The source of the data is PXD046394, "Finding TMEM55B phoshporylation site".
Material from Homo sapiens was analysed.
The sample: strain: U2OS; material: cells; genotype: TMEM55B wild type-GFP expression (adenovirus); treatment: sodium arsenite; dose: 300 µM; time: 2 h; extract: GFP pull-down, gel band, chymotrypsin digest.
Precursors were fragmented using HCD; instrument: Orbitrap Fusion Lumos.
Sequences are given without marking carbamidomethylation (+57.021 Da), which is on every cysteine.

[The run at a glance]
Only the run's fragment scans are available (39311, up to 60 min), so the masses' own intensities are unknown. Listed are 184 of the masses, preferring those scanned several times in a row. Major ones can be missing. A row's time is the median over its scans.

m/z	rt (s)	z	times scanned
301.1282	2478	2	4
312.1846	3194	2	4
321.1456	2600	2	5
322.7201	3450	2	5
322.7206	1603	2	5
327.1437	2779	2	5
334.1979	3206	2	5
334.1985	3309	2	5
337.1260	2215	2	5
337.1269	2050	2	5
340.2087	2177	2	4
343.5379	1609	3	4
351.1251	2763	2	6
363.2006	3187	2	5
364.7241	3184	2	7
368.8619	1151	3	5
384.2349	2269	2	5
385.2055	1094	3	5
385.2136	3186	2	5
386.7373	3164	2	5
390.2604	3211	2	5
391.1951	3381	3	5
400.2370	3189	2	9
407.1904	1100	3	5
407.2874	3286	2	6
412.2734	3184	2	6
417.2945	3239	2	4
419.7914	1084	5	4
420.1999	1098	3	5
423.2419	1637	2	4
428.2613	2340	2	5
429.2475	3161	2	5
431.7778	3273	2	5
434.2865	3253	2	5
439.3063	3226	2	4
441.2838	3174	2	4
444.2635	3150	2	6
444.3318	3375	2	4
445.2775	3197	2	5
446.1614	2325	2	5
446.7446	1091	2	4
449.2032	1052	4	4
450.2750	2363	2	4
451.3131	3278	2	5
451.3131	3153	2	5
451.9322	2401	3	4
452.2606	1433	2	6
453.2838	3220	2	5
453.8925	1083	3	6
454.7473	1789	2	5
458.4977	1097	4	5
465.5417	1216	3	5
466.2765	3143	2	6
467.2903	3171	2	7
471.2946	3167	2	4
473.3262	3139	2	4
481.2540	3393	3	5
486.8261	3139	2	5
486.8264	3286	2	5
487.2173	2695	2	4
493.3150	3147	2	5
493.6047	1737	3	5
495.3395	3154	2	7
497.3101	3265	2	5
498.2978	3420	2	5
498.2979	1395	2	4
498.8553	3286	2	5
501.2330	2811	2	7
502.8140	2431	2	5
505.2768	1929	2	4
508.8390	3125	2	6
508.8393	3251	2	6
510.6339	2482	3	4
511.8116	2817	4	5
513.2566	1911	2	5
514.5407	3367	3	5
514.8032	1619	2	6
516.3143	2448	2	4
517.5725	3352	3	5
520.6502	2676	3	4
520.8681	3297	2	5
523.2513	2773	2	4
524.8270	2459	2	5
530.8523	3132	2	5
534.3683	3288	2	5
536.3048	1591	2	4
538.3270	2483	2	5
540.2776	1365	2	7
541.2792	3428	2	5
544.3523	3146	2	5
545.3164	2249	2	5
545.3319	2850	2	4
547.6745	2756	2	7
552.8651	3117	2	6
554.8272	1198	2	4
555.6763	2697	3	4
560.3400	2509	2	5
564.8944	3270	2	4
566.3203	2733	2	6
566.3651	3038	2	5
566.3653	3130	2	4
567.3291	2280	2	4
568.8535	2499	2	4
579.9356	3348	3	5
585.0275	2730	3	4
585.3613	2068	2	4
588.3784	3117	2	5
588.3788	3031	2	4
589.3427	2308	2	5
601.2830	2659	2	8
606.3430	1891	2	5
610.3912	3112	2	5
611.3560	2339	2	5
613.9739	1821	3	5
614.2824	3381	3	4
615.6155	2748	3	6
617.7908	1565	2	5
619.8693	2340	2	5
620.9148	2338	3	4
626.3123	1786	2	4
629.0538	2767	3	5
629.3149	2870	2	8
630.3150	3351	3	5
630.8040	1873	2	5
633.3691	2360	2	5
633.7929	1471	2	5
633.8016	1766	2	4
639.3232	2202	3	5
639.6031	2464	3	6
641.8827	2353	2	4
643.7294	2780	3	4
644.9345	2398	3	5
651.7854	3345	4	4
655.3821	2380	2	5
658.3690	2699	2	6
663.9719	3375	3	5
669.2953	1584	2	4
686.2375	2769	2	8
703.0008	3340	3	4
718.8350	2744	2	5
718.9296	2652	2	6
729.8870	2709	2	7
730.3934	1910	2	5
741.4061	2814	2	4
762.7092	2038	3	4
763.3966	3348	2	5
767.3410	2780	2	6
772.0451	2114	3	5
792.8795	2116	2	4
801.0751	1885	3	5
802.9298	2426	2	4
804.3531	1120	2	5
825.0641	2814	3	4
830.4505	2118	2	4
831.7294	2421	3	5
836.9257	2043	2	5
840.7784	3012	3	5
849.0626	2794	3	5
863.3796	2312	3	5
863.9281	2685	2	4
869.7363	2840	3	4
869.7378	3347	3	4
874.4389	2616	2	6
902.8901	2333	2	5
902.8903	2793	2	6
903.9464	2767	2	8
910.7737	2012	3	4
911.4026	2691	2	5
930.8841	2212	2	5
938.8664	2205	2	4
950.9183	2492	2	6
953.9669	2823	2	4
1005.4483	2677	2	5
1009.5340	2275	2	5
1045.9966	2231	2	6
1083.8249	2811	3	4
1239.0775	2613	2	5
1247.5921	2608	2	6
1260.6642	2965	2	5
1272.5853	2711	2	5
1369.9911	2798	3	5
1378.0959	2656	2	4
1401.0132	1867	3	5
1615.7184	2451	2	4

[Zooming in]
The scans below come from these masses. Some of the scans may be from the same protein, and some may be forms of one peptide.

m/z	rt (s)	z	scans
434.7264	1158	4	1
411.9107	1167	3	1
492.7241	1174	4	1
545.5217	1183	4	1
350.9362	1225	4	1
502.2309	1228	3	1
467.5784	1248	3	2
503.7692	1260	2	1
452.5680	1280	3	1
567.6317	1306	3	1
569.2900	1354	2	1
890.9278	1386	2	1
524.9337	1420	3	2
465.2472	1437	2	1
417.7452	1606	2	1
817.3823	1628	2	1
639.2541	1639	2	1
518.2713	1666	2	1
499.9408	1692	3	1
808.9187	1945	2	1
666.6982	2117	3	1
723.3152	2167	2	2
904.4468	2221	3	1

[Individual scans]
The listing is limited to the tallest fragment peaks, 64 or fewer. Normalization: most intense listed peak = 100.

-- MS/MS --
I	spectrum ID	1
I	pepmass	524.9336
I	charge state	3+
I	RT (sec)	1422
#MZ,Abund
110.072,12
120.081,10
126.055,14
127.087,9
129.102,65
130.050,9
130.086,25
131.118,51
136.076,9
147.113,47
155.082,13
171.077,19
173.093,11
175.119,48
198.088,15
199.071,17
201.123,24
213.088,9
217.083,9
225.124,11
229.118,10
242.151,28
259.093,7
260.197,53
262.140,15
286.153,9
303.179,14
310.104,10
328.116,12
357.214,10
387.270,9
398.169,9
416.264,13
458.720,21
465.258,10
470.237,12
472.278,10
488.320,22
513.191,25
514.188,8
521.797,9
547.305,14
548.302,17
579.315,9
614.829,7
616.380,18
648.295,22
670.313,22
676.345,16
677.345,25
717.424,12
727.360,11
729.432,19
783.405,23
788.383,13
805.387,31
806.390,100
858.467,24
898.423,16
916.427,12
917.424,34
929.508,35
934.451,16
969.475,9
Proposed sequence: QSEADLAETRPDLK
Confidence: very strong, 99%
Protein: Layilin (LAYN, Q6UX15)
Labelled peaks: y1-H2O at 129.102, y1-NH3 at 130.086, y1 at 147.113, b2-H2O at 198.088, b2-NH3 at 199.071, y2 at 260.197, b3-NH3 at 328.116, y3-H2O at 357.214, b4-H2O at 398.169, y8++ at 465.258, int. TRPD at 470.237, y4 at 472.278, b5-H2O at 513.191, b5-NH3 at 514.188, y9++ at 521.797, y10++ at 579.315, y11++ at 614.829, b12-H2O++ at 648.295, y6 at 729.432, y7 at 858.467, y8 at 929.508
Looks chimeric with: LQEEMLQR (2+), giving y1 at 175.119, b2 at 242.151, y2 at 303.179, y3 at 416.264, y4 at 547.305, y5 at 676.345, y6 at 805.387

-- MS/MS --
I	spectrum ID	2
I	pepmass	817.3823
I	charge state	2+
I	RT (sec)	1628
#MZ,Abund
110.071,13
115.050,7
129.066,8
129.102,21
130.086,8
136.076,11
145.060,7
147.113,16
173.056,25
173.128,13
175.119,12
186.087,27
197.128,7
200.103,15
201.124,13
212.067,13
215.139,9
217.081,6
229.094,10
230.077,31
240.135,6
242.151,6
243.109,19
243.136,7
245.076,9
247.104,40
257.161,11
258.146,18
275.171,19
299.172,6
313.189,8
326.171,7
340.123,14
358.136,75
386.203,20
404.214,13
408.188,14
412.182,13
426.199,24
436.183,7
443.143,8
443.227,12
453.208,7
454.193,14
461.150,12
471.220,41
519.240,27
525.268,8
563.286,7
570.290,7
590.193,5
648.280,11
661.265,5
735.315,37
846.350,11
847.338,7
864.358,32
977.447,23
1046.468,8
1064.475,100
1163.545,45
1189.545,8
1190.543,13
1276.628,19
Proposed sequence: DGGQLVSIESEDEQK
Confidence: very strong, 99%
Protein: Layilin (LAYN, Q6UX15)
Labelled peaks: int. GG at 115.050, y1-H2O at 129.102, y1-NH3 at 130.086, a2 at 145.060, y1 at 147.113, b2 at 173.056, int. SI-CO at 173.128, int. GQ at 186.087, int. SI at 201.124, b3-H2O at 212.067, int. IE-CO at 215.139, int. ES at 217.081, b3 at 230.077, int. QL at 242.151, int. GGQ at 243.109, int. IE at 243.136, int. ED at 245.076, y2-H2O at 257.161, y2-NH3 at 258.146, y2 at 275.171, int. GQL at 299.172, b4-H2O at 340.123, b4 at 358.136, y3-H2O at 386.203, y3 at 404.214, a5 at 443.227, b5-H2O at 453.208, b5-NH3 at 454.193, int. ESED at 461.150, b5 at 471.220, y4 at 519.240, b6 at 570.290, y5 at 648.280, y6 at 735.315, y7-H2O at 846.350, y7-NH3 at 847.338, y7 at 864.358, y8 at 977.447, y9-H2O at 1046.468, y9 at 1064.475, y10 at 1163.545, y11 at 1276.628

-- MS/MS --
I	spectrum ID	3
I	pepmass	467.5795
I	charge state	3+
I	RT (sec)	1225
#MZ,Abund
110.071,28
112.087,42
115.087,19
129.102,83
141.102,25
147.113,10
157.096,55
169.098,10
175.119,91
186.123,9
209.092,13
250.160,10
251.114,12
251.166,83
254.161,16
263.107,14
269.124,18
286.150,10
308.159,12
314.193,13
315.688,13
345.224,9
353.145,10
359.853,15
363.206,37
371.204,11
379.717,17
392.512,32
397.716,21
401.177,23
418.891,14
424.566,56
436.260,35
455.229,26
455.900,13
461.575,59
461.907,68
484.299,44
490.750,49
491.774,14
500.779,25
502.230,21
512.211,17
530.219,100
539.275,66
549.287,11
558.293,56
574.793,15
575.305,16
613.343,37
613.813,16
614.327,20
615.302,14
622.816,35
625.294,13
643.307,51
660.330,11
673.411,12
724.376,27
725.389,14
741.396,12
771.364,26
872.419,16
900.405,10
Proposed sequence: ERDELQEGLRR
Confidence: very strong, 99%
Protein: Rab GTPase-binding effector protein 2 (RABEP2, Q9H5N1)
Labelled peaks: Imm-R-NH3 at 112.087, y1 at 175.119, y4++ at 251.166, b2-NH3 at 269.124, b2 at 286.150, y2-NH3 at 314.193, y5++ at 315.688, y6-NH3++ at 371.204, y6++ at 379.717, b3 at 401.177, y10+++ at 424.566, y7++ at 436.260, precursor-H2O+++ at 461.575, precursor-NH3+++ at 461.907, y4-NH3 at 484.299, y8-H2O++ at 491.774, y8++ at 500.779, b4-H2O at 512.211, b4 at 530.219, y9-H2O++ at 549.287, y9++ at 558.293, y5-NH3 at 613.343, b10++ at 613.813, b5-H2O at 625.294, b5 at 643.307, y6-NH3 at 741.396, b6 at 771.364, b7 at 900.405

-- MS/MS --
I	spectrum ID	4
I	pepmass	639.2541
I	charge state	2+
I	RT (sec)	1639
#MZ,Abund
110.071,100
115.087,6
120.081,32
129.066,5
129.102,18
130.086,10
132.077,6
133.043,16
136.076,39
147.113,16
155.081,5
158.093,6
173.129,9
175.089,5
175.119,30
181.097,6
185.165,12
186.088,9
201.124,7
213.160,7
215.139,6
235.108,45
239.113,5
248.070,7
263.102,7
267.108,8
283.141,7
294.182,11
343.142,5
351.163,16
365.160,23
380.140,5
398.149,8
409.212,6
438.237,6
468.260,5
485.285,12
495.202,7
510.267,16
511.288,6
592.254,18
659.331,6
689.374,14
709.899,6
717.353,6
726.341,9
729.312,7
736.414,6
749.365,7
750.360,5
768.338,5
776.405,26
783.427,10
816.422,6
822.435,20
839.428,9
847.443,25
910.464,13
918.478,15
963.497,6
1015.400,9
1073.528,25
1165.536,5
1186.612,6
Proposed sequence: DFSCETEDFK
Confidence: very strong, 99%
Protein: Oncostatin-M-specific receptor subunit beta (OSMR, Q99650)
Labelled peaks: Imm-F at 120.081, y1-H2O at 129.102, y1-NH3 at 130.086, Imm-C(cam) at 133.043, y1 at 147.113, a2 at 235.108, b2 at 263.102, y2 at 294.182, y3 at 409.212, y6 at 768.338, y8 at 1015.400
Looks chimeric with: HEMPPHIYAITDTAYR (3+), giving y1 at 175.119, b2 at 267.108, b3 at 398.149, b4 at 495.202, y4 at 510.267, b5 at 592.254, y6 at 726.341, b6 at 729.312, y7 at 839.428, y8 at 910.464, y9 at 1073.528, y10 at 1186.612

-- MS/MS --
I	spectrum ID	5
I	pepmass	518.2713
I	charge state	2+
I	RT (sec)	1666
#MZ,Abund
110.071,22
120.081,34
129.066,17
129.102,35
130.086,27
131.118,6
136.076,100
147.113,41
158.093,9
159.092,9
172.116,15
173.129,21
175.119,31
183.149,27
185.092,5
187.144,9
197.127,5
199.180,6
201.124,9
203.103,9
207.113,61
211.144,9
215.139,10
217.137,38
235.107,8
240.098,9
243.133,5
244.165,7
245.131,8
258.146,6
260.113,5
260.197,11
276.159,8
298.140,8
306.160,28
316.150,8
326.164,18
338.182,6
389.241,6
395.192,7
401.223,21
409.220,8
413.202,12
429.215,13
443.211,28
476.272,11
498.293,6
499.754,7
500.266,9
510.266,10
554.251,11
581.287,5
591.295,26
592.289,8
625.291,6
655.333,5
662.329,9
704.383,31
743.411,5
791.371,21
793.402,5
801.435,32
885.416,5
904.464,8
Proposed sequence: AYPLDSLEK
Confidence: very strong, 99%
Protein: Rab GTPase-binding effector protein 2 (RABEP2, Q9H5N1)
Labelled peaks: y1-H2O at 129.102, y1-NH3 at 130.086, Imm-Y at 136.076, y1 at 147.113, a2 at 207.113, b2 at 235.107, y2-H2O at 258.146, y2 at 276.159, int. LDS-H2O at 298.140, int. LDS at 316.150, y3 at 389.241, y7++ at 401.223, int. PLDS at 413.202, y4 at 476.272, y5 at 591.295, int. PLDSLE at 655.333, y6 at 704.383, y7 at 801.435

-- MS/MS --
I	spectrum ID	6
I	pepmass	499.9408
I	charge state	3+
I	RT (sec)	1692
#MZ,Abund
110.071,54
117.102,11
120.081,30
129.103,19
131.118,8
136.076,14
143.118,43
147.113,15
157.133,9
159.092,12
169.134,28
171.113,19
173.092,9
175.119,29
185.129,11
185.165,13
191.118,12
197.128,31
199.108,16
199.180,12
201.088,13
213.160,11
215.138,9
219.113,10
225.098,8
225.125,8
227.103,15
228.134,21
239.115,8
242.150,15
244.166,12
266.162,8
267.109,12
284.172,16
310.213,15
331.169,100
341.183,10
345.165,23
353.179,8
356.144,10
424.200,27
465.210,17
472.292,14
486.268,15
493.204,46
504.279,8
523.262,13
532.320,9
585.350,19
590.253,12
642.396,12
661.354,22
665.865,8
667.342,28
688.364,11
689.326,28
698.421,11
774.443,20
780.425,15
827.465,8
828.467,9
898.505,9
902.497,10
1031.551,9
Proposed sequence: VQLQMAELVTTHK
Confidence: very strong, 99%
Protein: Rab GTPase-binding effector protein 2 (RABEP2, Q9H5N1)
Labelled peaks: Imm-H at 110.071, y1-H2O at 129.103, y1 at 147.113, b2 at 228.134, y2-H2O at 266.162, y2 at 284.172, y4 at 486.268, y6 at 698.421, y7 at 827.465, y8 at 898.505

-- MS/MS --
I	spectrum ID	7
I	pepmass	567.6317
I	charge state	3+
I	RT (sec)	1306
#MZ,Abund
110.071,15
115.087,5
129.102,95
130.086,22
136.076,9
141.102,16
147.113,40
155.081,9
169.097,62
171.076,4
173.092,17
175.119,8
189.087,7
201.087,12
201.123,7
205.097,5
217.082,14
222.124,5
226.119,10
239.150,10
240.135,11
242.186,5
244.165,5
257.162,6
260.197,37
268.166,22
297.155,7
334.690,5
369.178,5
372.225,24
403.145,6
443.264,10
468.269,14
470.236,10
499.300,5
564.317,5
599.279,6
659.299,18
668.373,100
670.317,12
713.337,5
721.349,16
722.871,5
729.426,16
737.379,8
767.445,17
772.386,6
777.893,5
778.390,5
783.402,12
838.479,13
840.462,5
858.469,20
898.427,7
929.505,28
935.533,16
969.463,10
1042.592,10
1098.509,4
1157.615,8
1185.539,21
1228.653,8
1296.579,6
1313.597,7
Against scan 1, the neutral mass is about 128.09 Da heavier. Shared peaks include scan 1's y1, y2, y6, y7 and y8.
Proposed sequence: KQSEADLAETRPDLK
Confidence: very strong, 99%
Protein: Layilin (LAYN, Q6UX15)
Labelled peaks: y1-H2O at 129.102, y1-NH3 at 130.086, y1 at 147.113, b2-H2O at 239.150, b2-NH3 at 240.135, y2-H2O at 242.186, b2 at 257.162, y2 at 260.197, int. SEAD at 403.145, int. TRPD at 470.236, b6 at 659.299, b13++ at 721.349, y13++ at 722.871, y6 at 729.426, b7 at 772.386, b14++ at 777.893, y14-NH3++ at 778.390, y7-H2O at 840.462, y7 at 858.469, y8 at 929.505, y9 at 1042.592, y10 at 1157.615, y11 at 1228.653
Looks chimeric with: AEPAVPQAPQK (2+), giving b2 at 201.087, b4 at 369.178, y3 at 372.225, y4 at 443.264, y6 at 668.373, y7 at 767.445, y8 at 838.479, y9 at 935.533

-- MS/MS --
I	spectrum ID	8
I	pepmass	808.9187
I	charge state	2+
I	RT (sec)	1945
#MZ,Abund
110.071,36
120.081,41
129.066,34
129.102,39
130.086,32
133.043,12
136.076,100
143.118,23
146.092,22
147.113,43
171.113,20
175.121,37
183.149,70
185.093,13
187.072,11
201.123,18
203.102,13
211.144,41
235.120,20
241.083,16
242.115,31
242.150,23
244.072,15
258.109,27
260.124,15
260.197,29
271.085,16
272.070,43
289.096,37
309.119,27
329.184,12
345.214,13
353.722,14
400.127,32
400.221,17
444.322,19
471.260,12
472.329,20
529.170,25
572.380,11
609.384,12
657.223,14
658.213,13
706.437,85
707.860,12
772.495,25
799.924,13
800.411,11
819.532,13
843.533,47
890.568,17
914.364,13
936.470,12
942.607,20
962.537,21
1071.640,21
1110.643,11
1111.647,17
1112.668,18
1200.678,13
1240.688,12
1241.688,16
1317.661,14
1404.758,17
Proposed sequence: QCQEEVASLQAILK
Confidence: very strong, 99%
Protein: Rab GTPase-binding effector protein 2 (RABEP2, Q9H5N1)
Labelled peaks: y1-H2O at 129.102, y1-NH3 at 130.086, Imm-C(cam) at 133.043, y1 at 147.113, y2 at 260.197, b2-H2O at 271.085, b2-NH3 at 272.070, b2 at 289.096, int. SLQ at 329.184, b3-NH3 at 400.127, int. ASLQ at 400.221, y4 at 444.322, b4-NH3 at 529.170, y5 at 572.380, b5-H2O at 657.223, b5-NH3 at 658.213, y7 at 772.495, precursor-H2O++ at 799.924, precursor-NH3++ at 800.411, y8 at 843.533, b8-H2O at 914.364, y9 at 942.607, y10 at 1071.640, y11 at 1200.678

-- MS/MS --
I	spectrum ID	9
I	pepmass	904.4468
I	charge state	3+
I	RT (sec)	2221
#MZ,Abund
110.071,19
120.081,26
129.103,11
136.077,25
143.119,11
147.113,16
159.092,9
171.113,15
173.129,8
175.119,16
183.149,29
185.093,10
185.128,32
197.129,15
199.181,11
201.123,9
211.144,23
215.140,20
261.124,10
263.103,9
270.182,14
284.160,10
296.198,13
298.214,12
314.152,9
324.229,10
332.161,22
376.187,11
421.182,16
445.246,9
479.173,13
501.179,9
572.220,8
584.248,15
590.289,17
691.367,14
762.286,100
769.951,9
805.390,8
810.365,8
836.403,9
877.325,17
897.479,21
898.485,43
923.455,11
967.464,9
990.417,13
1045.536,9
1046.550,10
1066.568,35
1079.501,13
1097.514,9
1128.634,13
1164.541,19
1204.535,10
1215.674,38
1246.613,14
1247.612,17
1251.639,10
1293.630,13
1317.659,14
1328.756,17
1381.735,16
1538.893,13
Proposed sequence: LALPPPTENSSLSSITLLDPGEHYC
Confidence: strong, 90%
Protein: Oncostatin-M-specific receptor subunit beta (OSMR, Q99650)
Labelled peaks: Imm-H at 110.071, Imm-Y at 136.077, b2 at 185.128, b3 at 298.214, int. PGEH at 421.182, y3 at 479.173, int. PGEHY at 584.248, y6 at 762.286, y7 at 877.325, y8 at 990.417, y10 at 1204.535

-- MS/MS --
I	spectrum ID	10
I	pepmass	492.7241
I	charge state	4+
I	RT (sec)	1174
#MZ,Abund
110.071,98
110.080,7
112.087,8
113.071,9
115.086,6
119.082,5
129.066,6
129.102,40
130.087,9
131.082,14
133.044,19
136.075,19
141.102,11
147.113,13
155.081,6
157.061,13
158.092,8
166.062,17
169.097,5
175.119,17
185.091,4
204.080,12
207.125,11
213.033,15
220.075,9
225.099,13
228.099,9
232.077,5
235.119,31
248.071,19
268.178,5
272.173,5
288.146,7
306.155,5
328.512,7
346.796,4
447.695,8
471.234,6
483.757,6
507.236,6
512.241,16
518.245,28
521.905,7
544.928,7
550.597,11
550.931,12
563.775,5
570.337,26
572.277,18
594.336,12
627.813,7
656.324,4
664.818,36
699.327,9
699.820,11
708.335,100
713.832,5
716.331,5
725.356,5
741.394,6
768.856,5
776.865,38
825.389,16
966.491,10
Proposed sequence: SCAPHSGQCPCRPGALGR
Confidence: very strong, 99%
Protein: Cadherin EGF LAG seven-pass G-type receptor 3 (CELSR3, Q9NYQ7)
Labelled peaks: Imm-H at 110.071, Imm-R-NH3 at 112.087, int. GA at 129.066, Imm-C(cam) at 133.044, int. AP-CO at 141.102, int. PG at 155.081, y1-NH3 at 158.092, int. AP at 169.097, y1 at 175.119, int. CA-CO at 204.080, int. PH-CO at 207.125, a2 at 220.075, int. HS at 225.099, int. CA at 232.077, int. PH at 235.119, b2 at 248.071, int. APH at 306.155, y9+++ at 328.512, y14+++ at 518.245, y15+++ at 550.597, y15+++ 13C at 550.931, y6 at 570.337, y10++ at 572.277, y12++ at 664.818, y13-H2O++ at 699.327, y13-NH3++ at 699.820, y13++ at 708.335, y14++ at 776.865, y15++ at 825.389, y9-NH3 at 966.491

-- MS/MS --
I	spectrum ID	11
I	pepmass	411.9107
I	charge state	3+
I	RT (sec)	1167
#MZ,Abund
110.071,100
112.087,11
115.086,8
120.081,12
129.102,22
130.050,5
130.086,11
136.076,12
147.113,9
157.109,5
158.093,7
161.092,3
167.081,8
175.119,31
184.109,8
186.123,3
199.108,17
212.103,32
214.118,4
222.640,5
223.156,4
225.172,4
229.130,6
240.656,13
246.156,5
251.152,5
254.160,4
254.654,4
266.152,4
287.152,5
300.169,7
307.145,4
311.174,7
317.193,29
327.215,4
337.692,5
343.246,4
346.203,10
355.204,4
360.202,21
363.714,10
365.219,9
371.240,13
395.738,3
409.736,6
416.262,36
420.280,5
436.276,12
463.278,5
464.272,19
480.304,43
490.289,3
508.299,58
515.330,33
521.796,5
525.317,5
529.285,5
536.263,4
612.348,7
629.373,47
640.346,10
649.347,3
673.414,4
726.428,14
Proposed sequence: RLTHPNVVAAR
Confidence: very strong, 99%
Protein: Inhibitor of nuclear factor kappa-B kinase subunit beta (IKBKB, O14920)
Labelled peaks: Imm-H at 110.071, Imm-R-NH3 at 112.087, y1-H2O at 157.109, y1-NH3 at 158.093, y1 at 175.119, int. PN-CO at 184.109, b3++ at 186.123, int. PN at 212.103, int. NV at 214.118, y2-NH3 at 229.130, y2 at 246.156, b4++ at 254.654, y3-NH3 at 300.169, int. PNV at 311.174, y3 at 317.193, a3 at 343.246, y7-NH3++ at 355.204, b6++ at 360.202, y7++ at 363.714, b3 at 371.240, b7++ at 409.736, y4 at 416.262, a4 at 480.304, b4-H2O at 490.289, b4 at 508.299, y5 at 515.330, b10-NH3++ at 521.796, y6-NH3 at 612.348, y6 at 629.373, y7 at 726.428

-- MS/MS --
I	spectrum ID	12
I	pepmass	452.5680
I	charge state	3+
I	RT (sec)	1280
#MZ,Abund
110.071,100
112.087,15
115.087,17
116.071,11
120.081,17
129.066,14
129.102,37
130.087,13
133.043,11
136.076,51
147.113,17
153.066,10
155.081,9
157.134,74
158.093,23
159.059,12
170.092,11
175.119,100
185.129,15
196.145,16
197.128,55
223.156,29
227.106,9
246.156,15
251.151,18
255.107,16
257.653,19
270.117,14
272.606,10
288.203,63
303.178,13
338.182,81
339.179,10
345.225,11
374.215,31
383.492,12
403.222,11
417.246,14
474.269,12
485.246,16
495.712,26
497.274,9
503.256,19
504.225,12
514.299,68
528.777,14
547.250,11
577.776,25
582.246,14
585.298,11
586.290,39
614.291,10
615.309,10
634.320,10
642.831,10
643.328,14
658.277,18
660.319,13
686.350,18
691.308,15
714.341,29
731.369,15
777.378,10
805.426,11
Proposed sequence: ALDREEQPEIR
Confidence: very strong, 99%
Protein: Protocadherin beta-2 (PCDHB2, Q9Y5E7)
Labelled peaks: Imm-R-NH3 at 112.087, a2 at 157.134, y1-NH3 at 158.093, y1 at 175.119, b2 at 185.129, y4++ at 257.653, y2 at 288.203, y3 at 417.246, y4-NH3 at 497.274, y4 at 514.299, y8++ at 528.777, y9-NH3++ at 577.776, b5 at 585.298, y9++ at 586.290, y10-NH3++ at 634.320, y10++ at 642.831, y10++ 13C at 643.328, a6 at 686.350, b6 at 714.341

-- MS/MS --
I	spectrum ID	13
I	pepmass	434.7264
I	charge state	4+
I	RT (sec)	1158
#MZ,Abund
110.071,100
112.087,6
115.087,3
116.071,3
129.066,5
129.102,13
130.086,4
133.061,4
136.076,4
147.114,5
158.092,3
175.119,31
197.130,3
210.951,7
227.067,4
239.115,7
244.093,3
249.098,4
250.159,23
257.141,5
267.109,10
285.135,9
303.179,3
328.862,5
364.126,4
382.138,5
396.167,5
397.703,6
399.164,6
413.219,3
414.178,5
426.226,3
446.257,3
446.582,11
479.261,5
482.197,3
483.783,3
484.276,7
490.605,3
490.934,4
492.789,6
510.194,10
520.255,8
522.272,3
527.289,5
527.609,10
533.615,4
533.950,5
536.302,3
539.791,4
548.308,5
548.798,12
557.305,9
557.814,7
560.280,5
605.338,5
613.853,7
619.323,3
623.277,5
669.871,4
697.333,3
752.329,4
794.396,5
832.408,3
Proposed sequence: HEDQLEVTREPARR
Confidence: very strong, 99%
Protein: Ankyrin repeat and LEM domain-containing protein 2 (ANKLE2, Q86XL3)
Labelled peaks: Imm-H at 110.071, Imm-R-NH3 at 112.087, y1-NH3 at 158.092, y1 at 175.119, a2 at 239.115, int. DQ at 244.093, b2-H2O at 249.098, y4++ at 250.159, b2 at 267.109, y8+++ at 328.862, b3-H2O at 364.126, b3 at 382.138, a4 at 482.197, y8-H2O++ at 483.783, y8-NH3++ at 484.276, y12+++ at 490.605, y8++ at 492.789, b4 at 510.194, y13+++ at 533.615, y13+++ 13C at 533.950, y9-H2O++ at 548.308, y9-NH3++ at 548.798, y9++ at 557.305, y10-NH3++ at 605.338, y10++ at 613.853, b5 at 623.277, b6 at 752.329

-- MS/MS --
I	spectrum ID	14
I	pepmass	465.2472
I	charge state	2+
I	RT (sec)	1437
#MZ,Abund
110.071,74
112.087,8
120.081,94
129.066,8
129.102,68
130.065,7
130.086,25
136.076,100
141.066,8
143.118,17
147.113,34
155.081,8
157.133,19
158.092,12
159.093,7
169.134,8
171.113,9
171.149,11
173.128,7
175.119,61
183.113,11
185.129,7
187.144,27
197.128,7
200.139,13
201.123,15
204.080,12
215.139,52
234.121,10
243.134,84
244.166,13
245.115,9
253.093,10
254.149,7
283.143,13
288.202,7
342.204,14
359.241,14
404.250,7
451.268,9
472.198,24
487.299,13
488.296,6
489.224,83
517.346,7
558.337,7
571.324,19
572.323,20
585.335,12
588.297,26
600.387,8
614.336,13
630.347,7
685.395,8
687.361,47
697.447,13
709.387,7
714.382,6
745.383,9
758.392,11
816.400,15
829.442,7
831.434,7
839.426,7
Proposed sequence: LEVVPGCR
Confidence: very strong, 99%
Protein: SAC3 domain-containing protein 1 (SAC3D1, A6NKF1)
Labelled peaks: Imm-R-NH3 at 112.087, y1-NH3 at 158.092, y1 at 175.119, a2 at 215.139, b2 at 243.134, y4++ at 245.115, int. VPG at 254.149, b3 at 342.204, y4-NH3 at 472.198, y4 at 489.224, y5 at 588.297, y6 at 687.361, y7 at 816.400

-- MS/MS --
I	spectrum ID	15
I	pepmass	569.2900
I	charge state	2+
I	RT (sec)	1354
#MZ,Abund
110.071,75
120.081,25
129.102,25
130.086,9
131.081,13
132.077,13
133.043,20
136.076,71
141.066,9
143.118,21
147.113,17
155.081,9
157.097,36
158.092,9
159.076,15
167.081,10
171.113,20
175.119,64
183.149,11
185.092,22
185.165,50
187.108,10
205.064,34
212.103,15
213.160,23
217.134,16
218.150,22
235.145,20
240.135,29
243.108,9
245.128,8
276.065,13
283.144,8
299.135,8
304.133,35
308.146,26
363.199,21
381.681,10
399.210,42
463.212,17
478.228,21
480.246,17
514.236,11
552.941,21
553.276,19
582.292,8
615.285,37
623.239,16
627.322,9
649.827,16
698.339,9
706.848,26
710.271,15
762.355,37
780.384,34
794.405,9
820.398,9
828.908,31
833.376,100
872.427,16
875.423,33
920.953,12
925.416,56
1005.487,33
Proposed sequence: VIYFHDTSR
Confidence: very strong, 99%
Protein: Layilin (LAYN, Q6UX15)
Labelled peaks: Imm-H at 110.071, Imm-F at 120.081, Imm-Y at 136.076, y1-NH3 at 158.092, y1 at 175.119, a2 at 185.165, b2 at 213.160, y2-NH3 at 245.128, y5++ at 308.146, y3 at 363.199, y6++ at 381.681, y7++ at 463.212, y4 at 478.228, y5 at 615.285, y6 at 762.355, y7 at 925.416
Looks chimeric with: VASASAGSCDVPSPFNHRPGSHLDSHR (5+), giving b2 at 171.113, y3 at 399.210, y4 at 514.236, y5 at 627.322, y9 at 1005.487

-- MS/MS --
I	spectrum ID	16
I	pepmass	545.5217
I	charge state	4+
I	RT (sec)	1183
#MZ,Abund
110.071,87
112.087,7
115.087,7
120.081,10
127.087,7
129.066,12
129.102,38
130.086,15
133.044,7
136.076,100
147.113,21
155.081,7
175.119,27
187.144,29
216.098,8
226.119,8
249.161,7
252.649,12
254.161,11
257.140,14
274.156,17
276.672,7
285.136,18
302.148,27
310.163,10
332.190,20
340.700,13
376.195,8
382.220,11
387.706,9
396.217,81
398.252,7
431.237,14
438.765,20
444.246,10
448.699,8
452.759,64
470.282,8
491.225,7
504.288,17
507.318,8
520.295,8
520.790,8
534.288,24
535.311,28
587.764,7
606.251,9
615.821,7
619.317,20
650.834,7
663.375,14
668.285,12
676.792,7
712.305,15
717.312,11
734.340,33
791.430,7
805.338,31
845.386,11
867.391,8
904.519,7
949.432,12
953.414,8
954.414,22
Proposed sequence: RLQHQQLYYSQDDSNRK
Confidence: very strong, 99%
Protein: Plakophilin-4 (PKP4, Q99569)
Labelled peaks: Imm-H at 110.071, Imm-R-NH3 at 112.087, b2-NH3++ at 127.087, y1-H2O at 129.102, y1-NH3 at 130.086, Imm-Y at 136.076, y1 at 147.113, int. SQ at 216.098, y4++ at 252.649, y5++ at 310.163, b5++ at 332.190, b6-NH3++ at 387.706, b6++ at 396.217, b3 at 398.252, b7-NH3++ at 444.246, b7++ at 452.759, y4 at 504.288, a4 at 507.318, b8++ at 534.288, b4 at 535.311, b9++ at 615.821, y5 at 619.317, b10-NH3++ at 650.834, b5 at 663.375, y6-NH3 at 717.312, y6 at 734.340, b6 at 791.430, y7-NH3 at 845.386, b7 at 904.519, y8 at 949.432

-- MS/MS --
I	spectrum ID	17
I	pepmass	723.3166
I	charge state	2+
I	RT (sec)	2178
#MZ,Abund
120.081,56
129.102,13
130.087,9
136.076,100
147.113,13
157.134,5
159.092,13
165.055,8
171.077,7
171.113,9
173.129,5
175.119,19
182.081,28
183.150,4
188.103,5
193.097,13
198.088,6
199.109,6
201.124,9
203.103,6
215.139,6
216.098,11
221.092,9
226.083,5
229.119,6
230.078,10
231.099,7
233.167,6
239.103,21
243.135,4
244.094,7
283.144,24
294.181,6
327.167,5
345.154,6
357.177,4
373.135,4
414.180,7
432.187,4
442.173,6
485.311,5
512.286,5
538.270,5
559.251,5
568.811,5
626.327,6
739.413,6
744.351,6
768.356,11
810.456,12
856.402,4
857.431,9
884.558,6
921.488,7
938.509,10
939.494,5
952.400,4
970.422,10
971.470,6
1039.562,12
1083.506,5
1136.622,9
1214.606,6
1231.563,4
Proposed sequence: ESGWVENEIYGY
Confidence: strong, 90%
Protein: Layilin (LAYN, Q6UX15)
Labelled peaks: Imm-Y at 136.076, Imm-W at 159.092, y1 at 182.081, y2-H2O at 221.092, y2 at 239.103, int. NEI at 357.177, int. ENE at 373.135, b4-H2O at 442.173, b5 at 559.251

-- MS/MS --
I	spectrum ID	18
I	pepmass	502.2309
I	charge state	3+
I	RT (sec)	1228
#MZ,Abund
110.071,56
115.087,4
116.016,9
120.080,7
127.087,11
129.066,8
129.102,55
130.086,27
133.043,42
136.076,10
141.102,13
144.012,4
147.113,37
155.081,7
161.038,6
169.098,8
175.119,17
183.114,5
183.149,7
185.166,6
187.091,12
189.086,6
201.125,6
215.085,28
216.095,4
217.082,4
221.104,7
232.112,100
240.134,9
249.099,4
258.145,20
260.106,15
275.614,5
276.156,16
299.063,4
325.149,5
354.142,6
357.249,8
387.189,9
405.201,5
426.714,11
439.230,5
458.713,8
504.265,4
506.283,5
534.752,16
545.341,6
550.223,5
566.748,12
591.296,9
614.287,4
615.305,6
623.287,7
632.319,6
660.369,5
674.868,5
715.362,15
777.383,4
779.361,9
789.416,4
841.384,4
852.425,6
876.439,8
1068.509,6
Proposed sequence: CVISEHM[+15.9949]QVEEK
Confidence: very strong, 99%
Protein: Gasdermin-E (GSDME, O60443)
Labelled peaks: Imm-H at 110.071, y1-H2O at 129.102, y1-NH3 at 130.086, a1 at 133.043, y1 at 147.113, int. IS-H2O at 183.114, int. SE-CO at 189.086, int. IS at 201.125, int. SE at 217.082, a2 at 232.112, y2-H2O at 258.145, b2 at 260.106, y2 at 276.156, int. SEH at 354.142, y3-H2O at 387.189, y3 at 405.201, y7-CH4SO++ at 426.714, y7++ at 458.713, y4 at 504.265, y9-CH4SO++ at 534.752, y9++ at 566.748, y10-CH4SO++ at 591.296, y10-H2O++ at 614.287, y5-NH3 at 615.305, y10++ at 623.287, y5 at 632.319, y6-CH4SO at 715.362, y6 at 779.361, y7-CH4SO at 852.425

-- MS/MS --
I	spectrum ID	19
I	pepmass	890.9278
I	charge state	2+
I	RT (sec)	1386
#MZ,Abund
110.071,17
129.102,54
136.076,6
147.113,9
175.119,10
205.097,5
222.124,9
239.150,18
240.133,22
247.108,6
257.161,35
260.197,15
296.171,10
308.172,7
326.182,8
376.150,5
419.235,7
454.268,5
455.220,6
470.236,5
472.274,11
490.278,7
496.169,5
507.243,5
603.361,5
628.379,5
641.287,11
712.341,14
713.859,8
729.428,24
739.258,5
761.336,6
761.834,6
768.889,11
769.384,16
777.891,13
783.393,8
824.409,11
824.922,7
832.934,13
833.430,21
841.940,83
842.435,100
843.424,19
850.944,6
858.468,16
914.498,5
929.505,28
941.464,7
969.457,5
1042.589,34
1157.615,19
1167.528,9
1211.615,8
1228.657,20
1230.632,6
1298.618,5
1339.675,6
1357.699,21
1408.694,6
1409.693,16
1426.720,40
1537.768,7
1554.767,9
Compared with scan 7, the neutral mass is about 79.97 Da heavier. The peaks in common include that scan's y1, y2, y6, y7, y8, y9, y10 and y11. Shifted by that mass, divided by the ion's charge: scan 7's b6 to 739.258, b13++ to 761.336.
Proposed sequence: KQS[+79.9663]EADLAETRPDLK
Confidence: very strong, 99%
Protein: Layilin (LAYN, Q6UX15)
Labelled peaks: y1-H2O at 129.102, y1 at 147.113, b2-H2O at 239.150, b2-NH3 at 240.133, b2 at 257.161, y2 at 260.197, b3-H3PO4 at 326.182, y4-H2O at 454.268, b4-H3PO4 at 455.220, int. TRPD at 470.236, y4 at 472.274, y5 at 628.379, b6-H3PO4 at 641.287, b13-H3PO4++ at 712.341, y13-H3PO4++ at 713.859, y6 at 729.428, b6 at 739.258, b13++ at 761.336, b13++ 13C at 761.834, b14-H3PO4++ at 768.889, b14-H3PO4++ 13C at 769.384, y14-H3PO4++ at 777.891, precursor-H3PO4++ at 841.940, precursor-H3PO4++ 13C at 842.435, y7 at 858.468, y8 at 929.505, y9 at 1042.589, y10 at 1157.615, y11 at 1228.657, y12-H2O at 1339.675, y12 at 1357.699, y13-H3PO4 at 1426.720, y14-H3PO4 at 1554.767

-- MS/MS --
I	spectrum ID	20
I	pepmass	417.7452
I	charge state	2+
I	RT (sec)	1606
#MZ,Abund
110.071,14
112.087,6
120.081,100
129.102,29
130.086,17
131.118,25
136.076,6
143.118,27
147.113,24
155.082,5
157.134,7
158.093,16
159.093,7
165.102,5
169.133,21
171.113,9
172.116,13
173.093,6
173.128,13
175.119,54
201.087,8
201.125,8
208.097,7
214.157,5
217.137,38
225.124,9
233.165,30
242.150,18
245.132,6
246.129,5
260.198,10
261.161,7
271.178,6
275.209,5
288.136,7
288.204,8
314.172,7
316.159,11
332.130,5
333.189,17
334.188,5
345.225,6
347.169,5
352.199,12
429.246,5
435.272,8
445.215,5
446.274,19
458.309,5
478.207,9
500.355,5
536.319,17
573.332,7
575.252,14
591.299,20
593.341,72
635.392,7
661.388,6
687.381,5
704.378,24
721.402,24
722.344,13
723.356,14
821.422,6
Proposed sequence: IQFLGTR
Confidence: very strong, 98%
Protein: Oncostatin-M-specific receptor subunit beta (OSMR, Q99650) (or a close relative)
Labelled peaks: Imm-R-NH3 at 112.087, Imm-F at 120.081, int. LG-CO at 143.118, y1-NH3 at 158.093, int. LG at 171.113, y1 at 175.119, a2 at 214.157, b2-NH3 at 225.124, int. FL-CO at 233.165, b2 at 242.150, int. FL at 261.161, y3-NH3 at 316.159, y3 at 333.189, y6-H2O++ at 352.199, y4-NH3 at 429.246, y4 at 446.274, y5 at 593.341, y6-NH3 at 704.378, y6 at 721.402

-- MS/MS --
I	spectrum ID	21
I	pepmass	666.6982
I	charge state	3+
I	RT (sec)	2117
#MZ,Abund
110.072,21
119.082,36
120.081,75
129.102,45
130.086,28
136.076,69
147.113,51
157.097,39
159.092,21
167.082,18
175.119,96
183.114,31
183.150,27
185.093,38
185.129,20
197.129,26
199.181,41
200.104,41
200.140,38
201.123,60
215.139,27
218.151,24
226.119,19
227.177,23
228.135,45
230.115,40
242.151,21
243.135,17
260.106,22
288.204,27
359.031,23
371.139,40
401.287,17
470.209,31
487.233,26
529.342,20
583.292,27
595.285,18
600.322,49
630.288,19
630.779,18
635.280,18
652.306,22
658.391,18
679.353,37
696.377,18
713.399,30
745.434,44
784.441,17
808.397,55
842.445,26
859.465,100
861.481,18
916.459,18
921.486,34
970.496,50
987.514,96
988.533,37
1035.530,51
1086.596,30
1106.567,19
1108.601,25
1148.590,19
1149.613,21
Proposed sequence: QMQVLLAQVQNSEQLLR
Confidence: very strong, 99%
Protein: Rab GTPase-binding effector protein 2 (RABEP2, Q9H5N1)
Labelled peaks: y1 at 175.119, b2 at 260.106, y2 at 288.204, b3-NH3 at 371.139, y3 at 401.287, b4-NH3 at 470.209, b4 at 487.233, y4 at 529.342, b5-NH3 at 583.292, b5 at 600.322, y5 at 658.391, b6-NH3 at 696.377, b6 at 713.399, y6 at 745.434, b7 at 784.441, y7-NH3 at 842.445, y7 at 859.465, y15-NH3++ at 861.481, y8-NH3 at 970.496, y8 at 987.514, y9 at 1086.596

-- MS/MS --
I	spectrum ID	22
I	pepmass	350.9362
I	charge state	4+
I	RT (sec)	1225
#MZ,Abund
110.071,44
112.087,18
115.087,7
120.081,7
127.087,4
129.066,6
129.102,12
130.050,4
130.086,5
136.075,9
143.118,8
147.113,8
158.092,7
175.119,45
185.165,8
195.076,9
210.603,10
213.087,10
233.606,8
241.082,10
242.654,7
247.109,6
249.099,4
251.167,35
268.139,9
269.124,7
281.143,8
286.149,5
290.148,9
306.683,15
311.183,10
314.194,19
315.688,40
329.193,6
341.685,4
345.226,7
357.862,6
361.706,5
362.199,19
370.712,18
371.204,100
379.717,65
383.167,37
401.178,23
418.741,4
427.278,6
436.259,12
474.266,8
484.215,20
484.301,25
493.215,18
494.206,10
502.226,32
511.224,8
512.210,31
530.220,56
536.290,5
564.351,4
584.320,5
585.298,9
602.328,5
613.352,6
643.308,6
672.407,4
The same neutral mass as scan 3, at another charge and at about the same time. Recurring here: scan 3's b3, b4, b5, y1, y4++, y5++, y6++ and y7++.
Proposed sequence: ERDELQEGLRR
Confidence: very strong, 99%
Protein: Rab GTPase-binding effector protein 2 (RABEP2, Q9H5N1)
Labelled peaks: Imm-R-NH3 at 112.087, y1-NH3 at 158.092, y1 at 175.119, y4-NH3++ at 242.654, y4++ at 251.167, b2-H2O at 268.139, b2-NH3 at 269.124, b2 at 286.149, y5-H2O++ at 306.683, y2-NH3 at 314.194, y5++ at 315.688, y6-H2O++ at 370.712, y6-NH3++ at 371.204, y6++ at 379.717, b3-H2O at 383.167, b3 at 401.178, y3-NH3 at 427.278, y7++ at 436.259, y4-NH3 at 484.301, a4 at 502.226, b4-H2O at 512.210, b4 at 530.220, b5 at 643.308

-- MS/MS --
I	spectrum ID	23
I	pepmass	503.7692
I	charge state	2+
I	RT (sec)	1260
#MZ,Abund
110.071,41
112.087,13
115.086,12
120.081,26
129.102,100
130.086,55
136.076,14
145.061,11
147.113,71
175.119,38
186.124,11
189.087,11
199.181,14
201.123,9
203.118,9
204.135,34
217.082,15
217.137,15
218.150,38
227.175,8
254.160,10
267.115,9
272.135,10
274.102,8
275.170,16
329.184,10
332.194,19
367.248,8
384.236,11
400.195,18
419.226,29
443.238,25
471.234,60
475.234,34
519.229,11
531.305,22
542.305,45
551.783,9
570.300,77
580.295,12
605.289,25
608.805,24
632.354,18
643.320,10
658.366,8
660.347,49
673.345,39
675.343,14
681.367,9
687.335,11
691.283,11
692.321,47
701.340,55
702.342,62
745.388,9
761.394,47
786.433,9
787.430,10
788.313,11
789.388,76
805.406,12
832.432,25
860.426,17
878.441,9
Proposed sequence: RLNFEEAK
Confidence: very strong, 98%
Protein: Layilin (LAYN, Q6UX15)
Labelled peaks: Imm-R-NH3 at 112.087, Imm-F at 120.081, y1-H2O at 129.102, y1-NH3 at 130.086, y1 at 147.113, y2-NH3 at 201.123, y2 at 218.150, y3-H2O at 329.184, b3 at 384.236, b4 at 531.305, y5-H2O at 605.289, a5 at 632.354, b5-NH3 at 643.320, b5 at 660.347, a6 at 761.394, b6 at 789.388, a7 at 832.432, b7 at 860.426
Looks chimeric with: RDQAVMISGESGAGK (3+), giving y2 at 204.135, b2 at 272.135, y3 at 275.170, y4 at 332.194, b3 at 400.195, y5 at 419.226, b4 at 471.234, b5 at 570.300, y8 at 692.321, b6 at 701.340, y9 at 805.406

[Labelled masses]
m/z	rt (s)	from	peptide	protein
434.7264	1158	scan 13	HEDQLEVTREPARR	ANKLE2
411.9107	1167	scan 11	RLTHPNVVAAR	IKBKB
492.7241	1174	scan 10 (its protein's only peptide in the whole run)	SCAPHSGQCPCRPGALGR	CELSR3 (rests on one peptide)
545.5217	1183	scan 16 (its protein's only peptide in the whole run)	RLQHQQLYYSQDDSNRK	PKP4 (rests on one peptide)
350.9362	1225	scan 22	ERDELQEGLRR	RABEP2
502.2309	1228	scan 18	CVISEHM[+15.9949]QVEEK	GSDME
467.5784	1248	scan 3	ERDELQEGLRR	RABEP2
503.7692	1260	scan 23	RLNFEEAK	LAYN
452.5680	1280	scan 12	ALDREEQPEIR	PCDHB2
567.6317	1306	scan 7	KQSEADLAETRPDLK	LAYN
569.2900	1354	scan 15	VIYFHDTSR	LAYN
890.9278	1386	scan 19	KQS[+79.9663]EADLAETRPDLK	LAYN
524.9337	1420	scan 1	QSEADLAETRPDLK	LAYN
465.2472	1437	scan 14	LEVVPGCR	SAC3D1
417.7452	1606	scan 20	IQFLGTR	OSMR (or a close relative)
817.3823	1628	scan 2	DGGQLVSIESEDEQK	LAYN
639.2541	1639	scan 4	DFSCETEDFK	OSMR
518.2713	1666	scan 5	AYPLDSLEK	RABEP2
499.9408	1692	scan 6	VQLQMAELVTTHK	RABEP2
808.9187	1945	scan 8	QCQEEVASLQAILK	RABEP2
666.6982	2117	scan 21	QMQVLLAQVQNSEQLLR	RABEP2
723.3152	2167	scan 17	ESGWVENEIYGY	LAYN
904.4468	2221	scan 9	LALPPPTENSSLSSITLLDPGEHYC	OSMR

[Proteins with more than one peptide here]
- Scans 1, 2, 7, 15, 17, 19 and 23: 6 peptides of Layilin (LAYN, Q6UX15). These scans cover residues 52-68, 74-88, 297-311 and 371-382 of its 382 residues.
- Scans 3, 5, 6, 8, 21 and 22: 5 peptides of Rab GTPase-binding effector protein 2 (RABEP2, Q9H5N1). These scans cover residues 78-91, 132-140, 312-322, 330-346 and 359-371 of its 569 residues.
- Scans 4, 9 and 20: 3 peptides of Oncostatin-M-specific receptor subunit beta (OSMR, Q99650). These scans cover residues 242-251, 818-824 and 955-979 of its 979 residues. 1 of the peptides could also come from a close relative.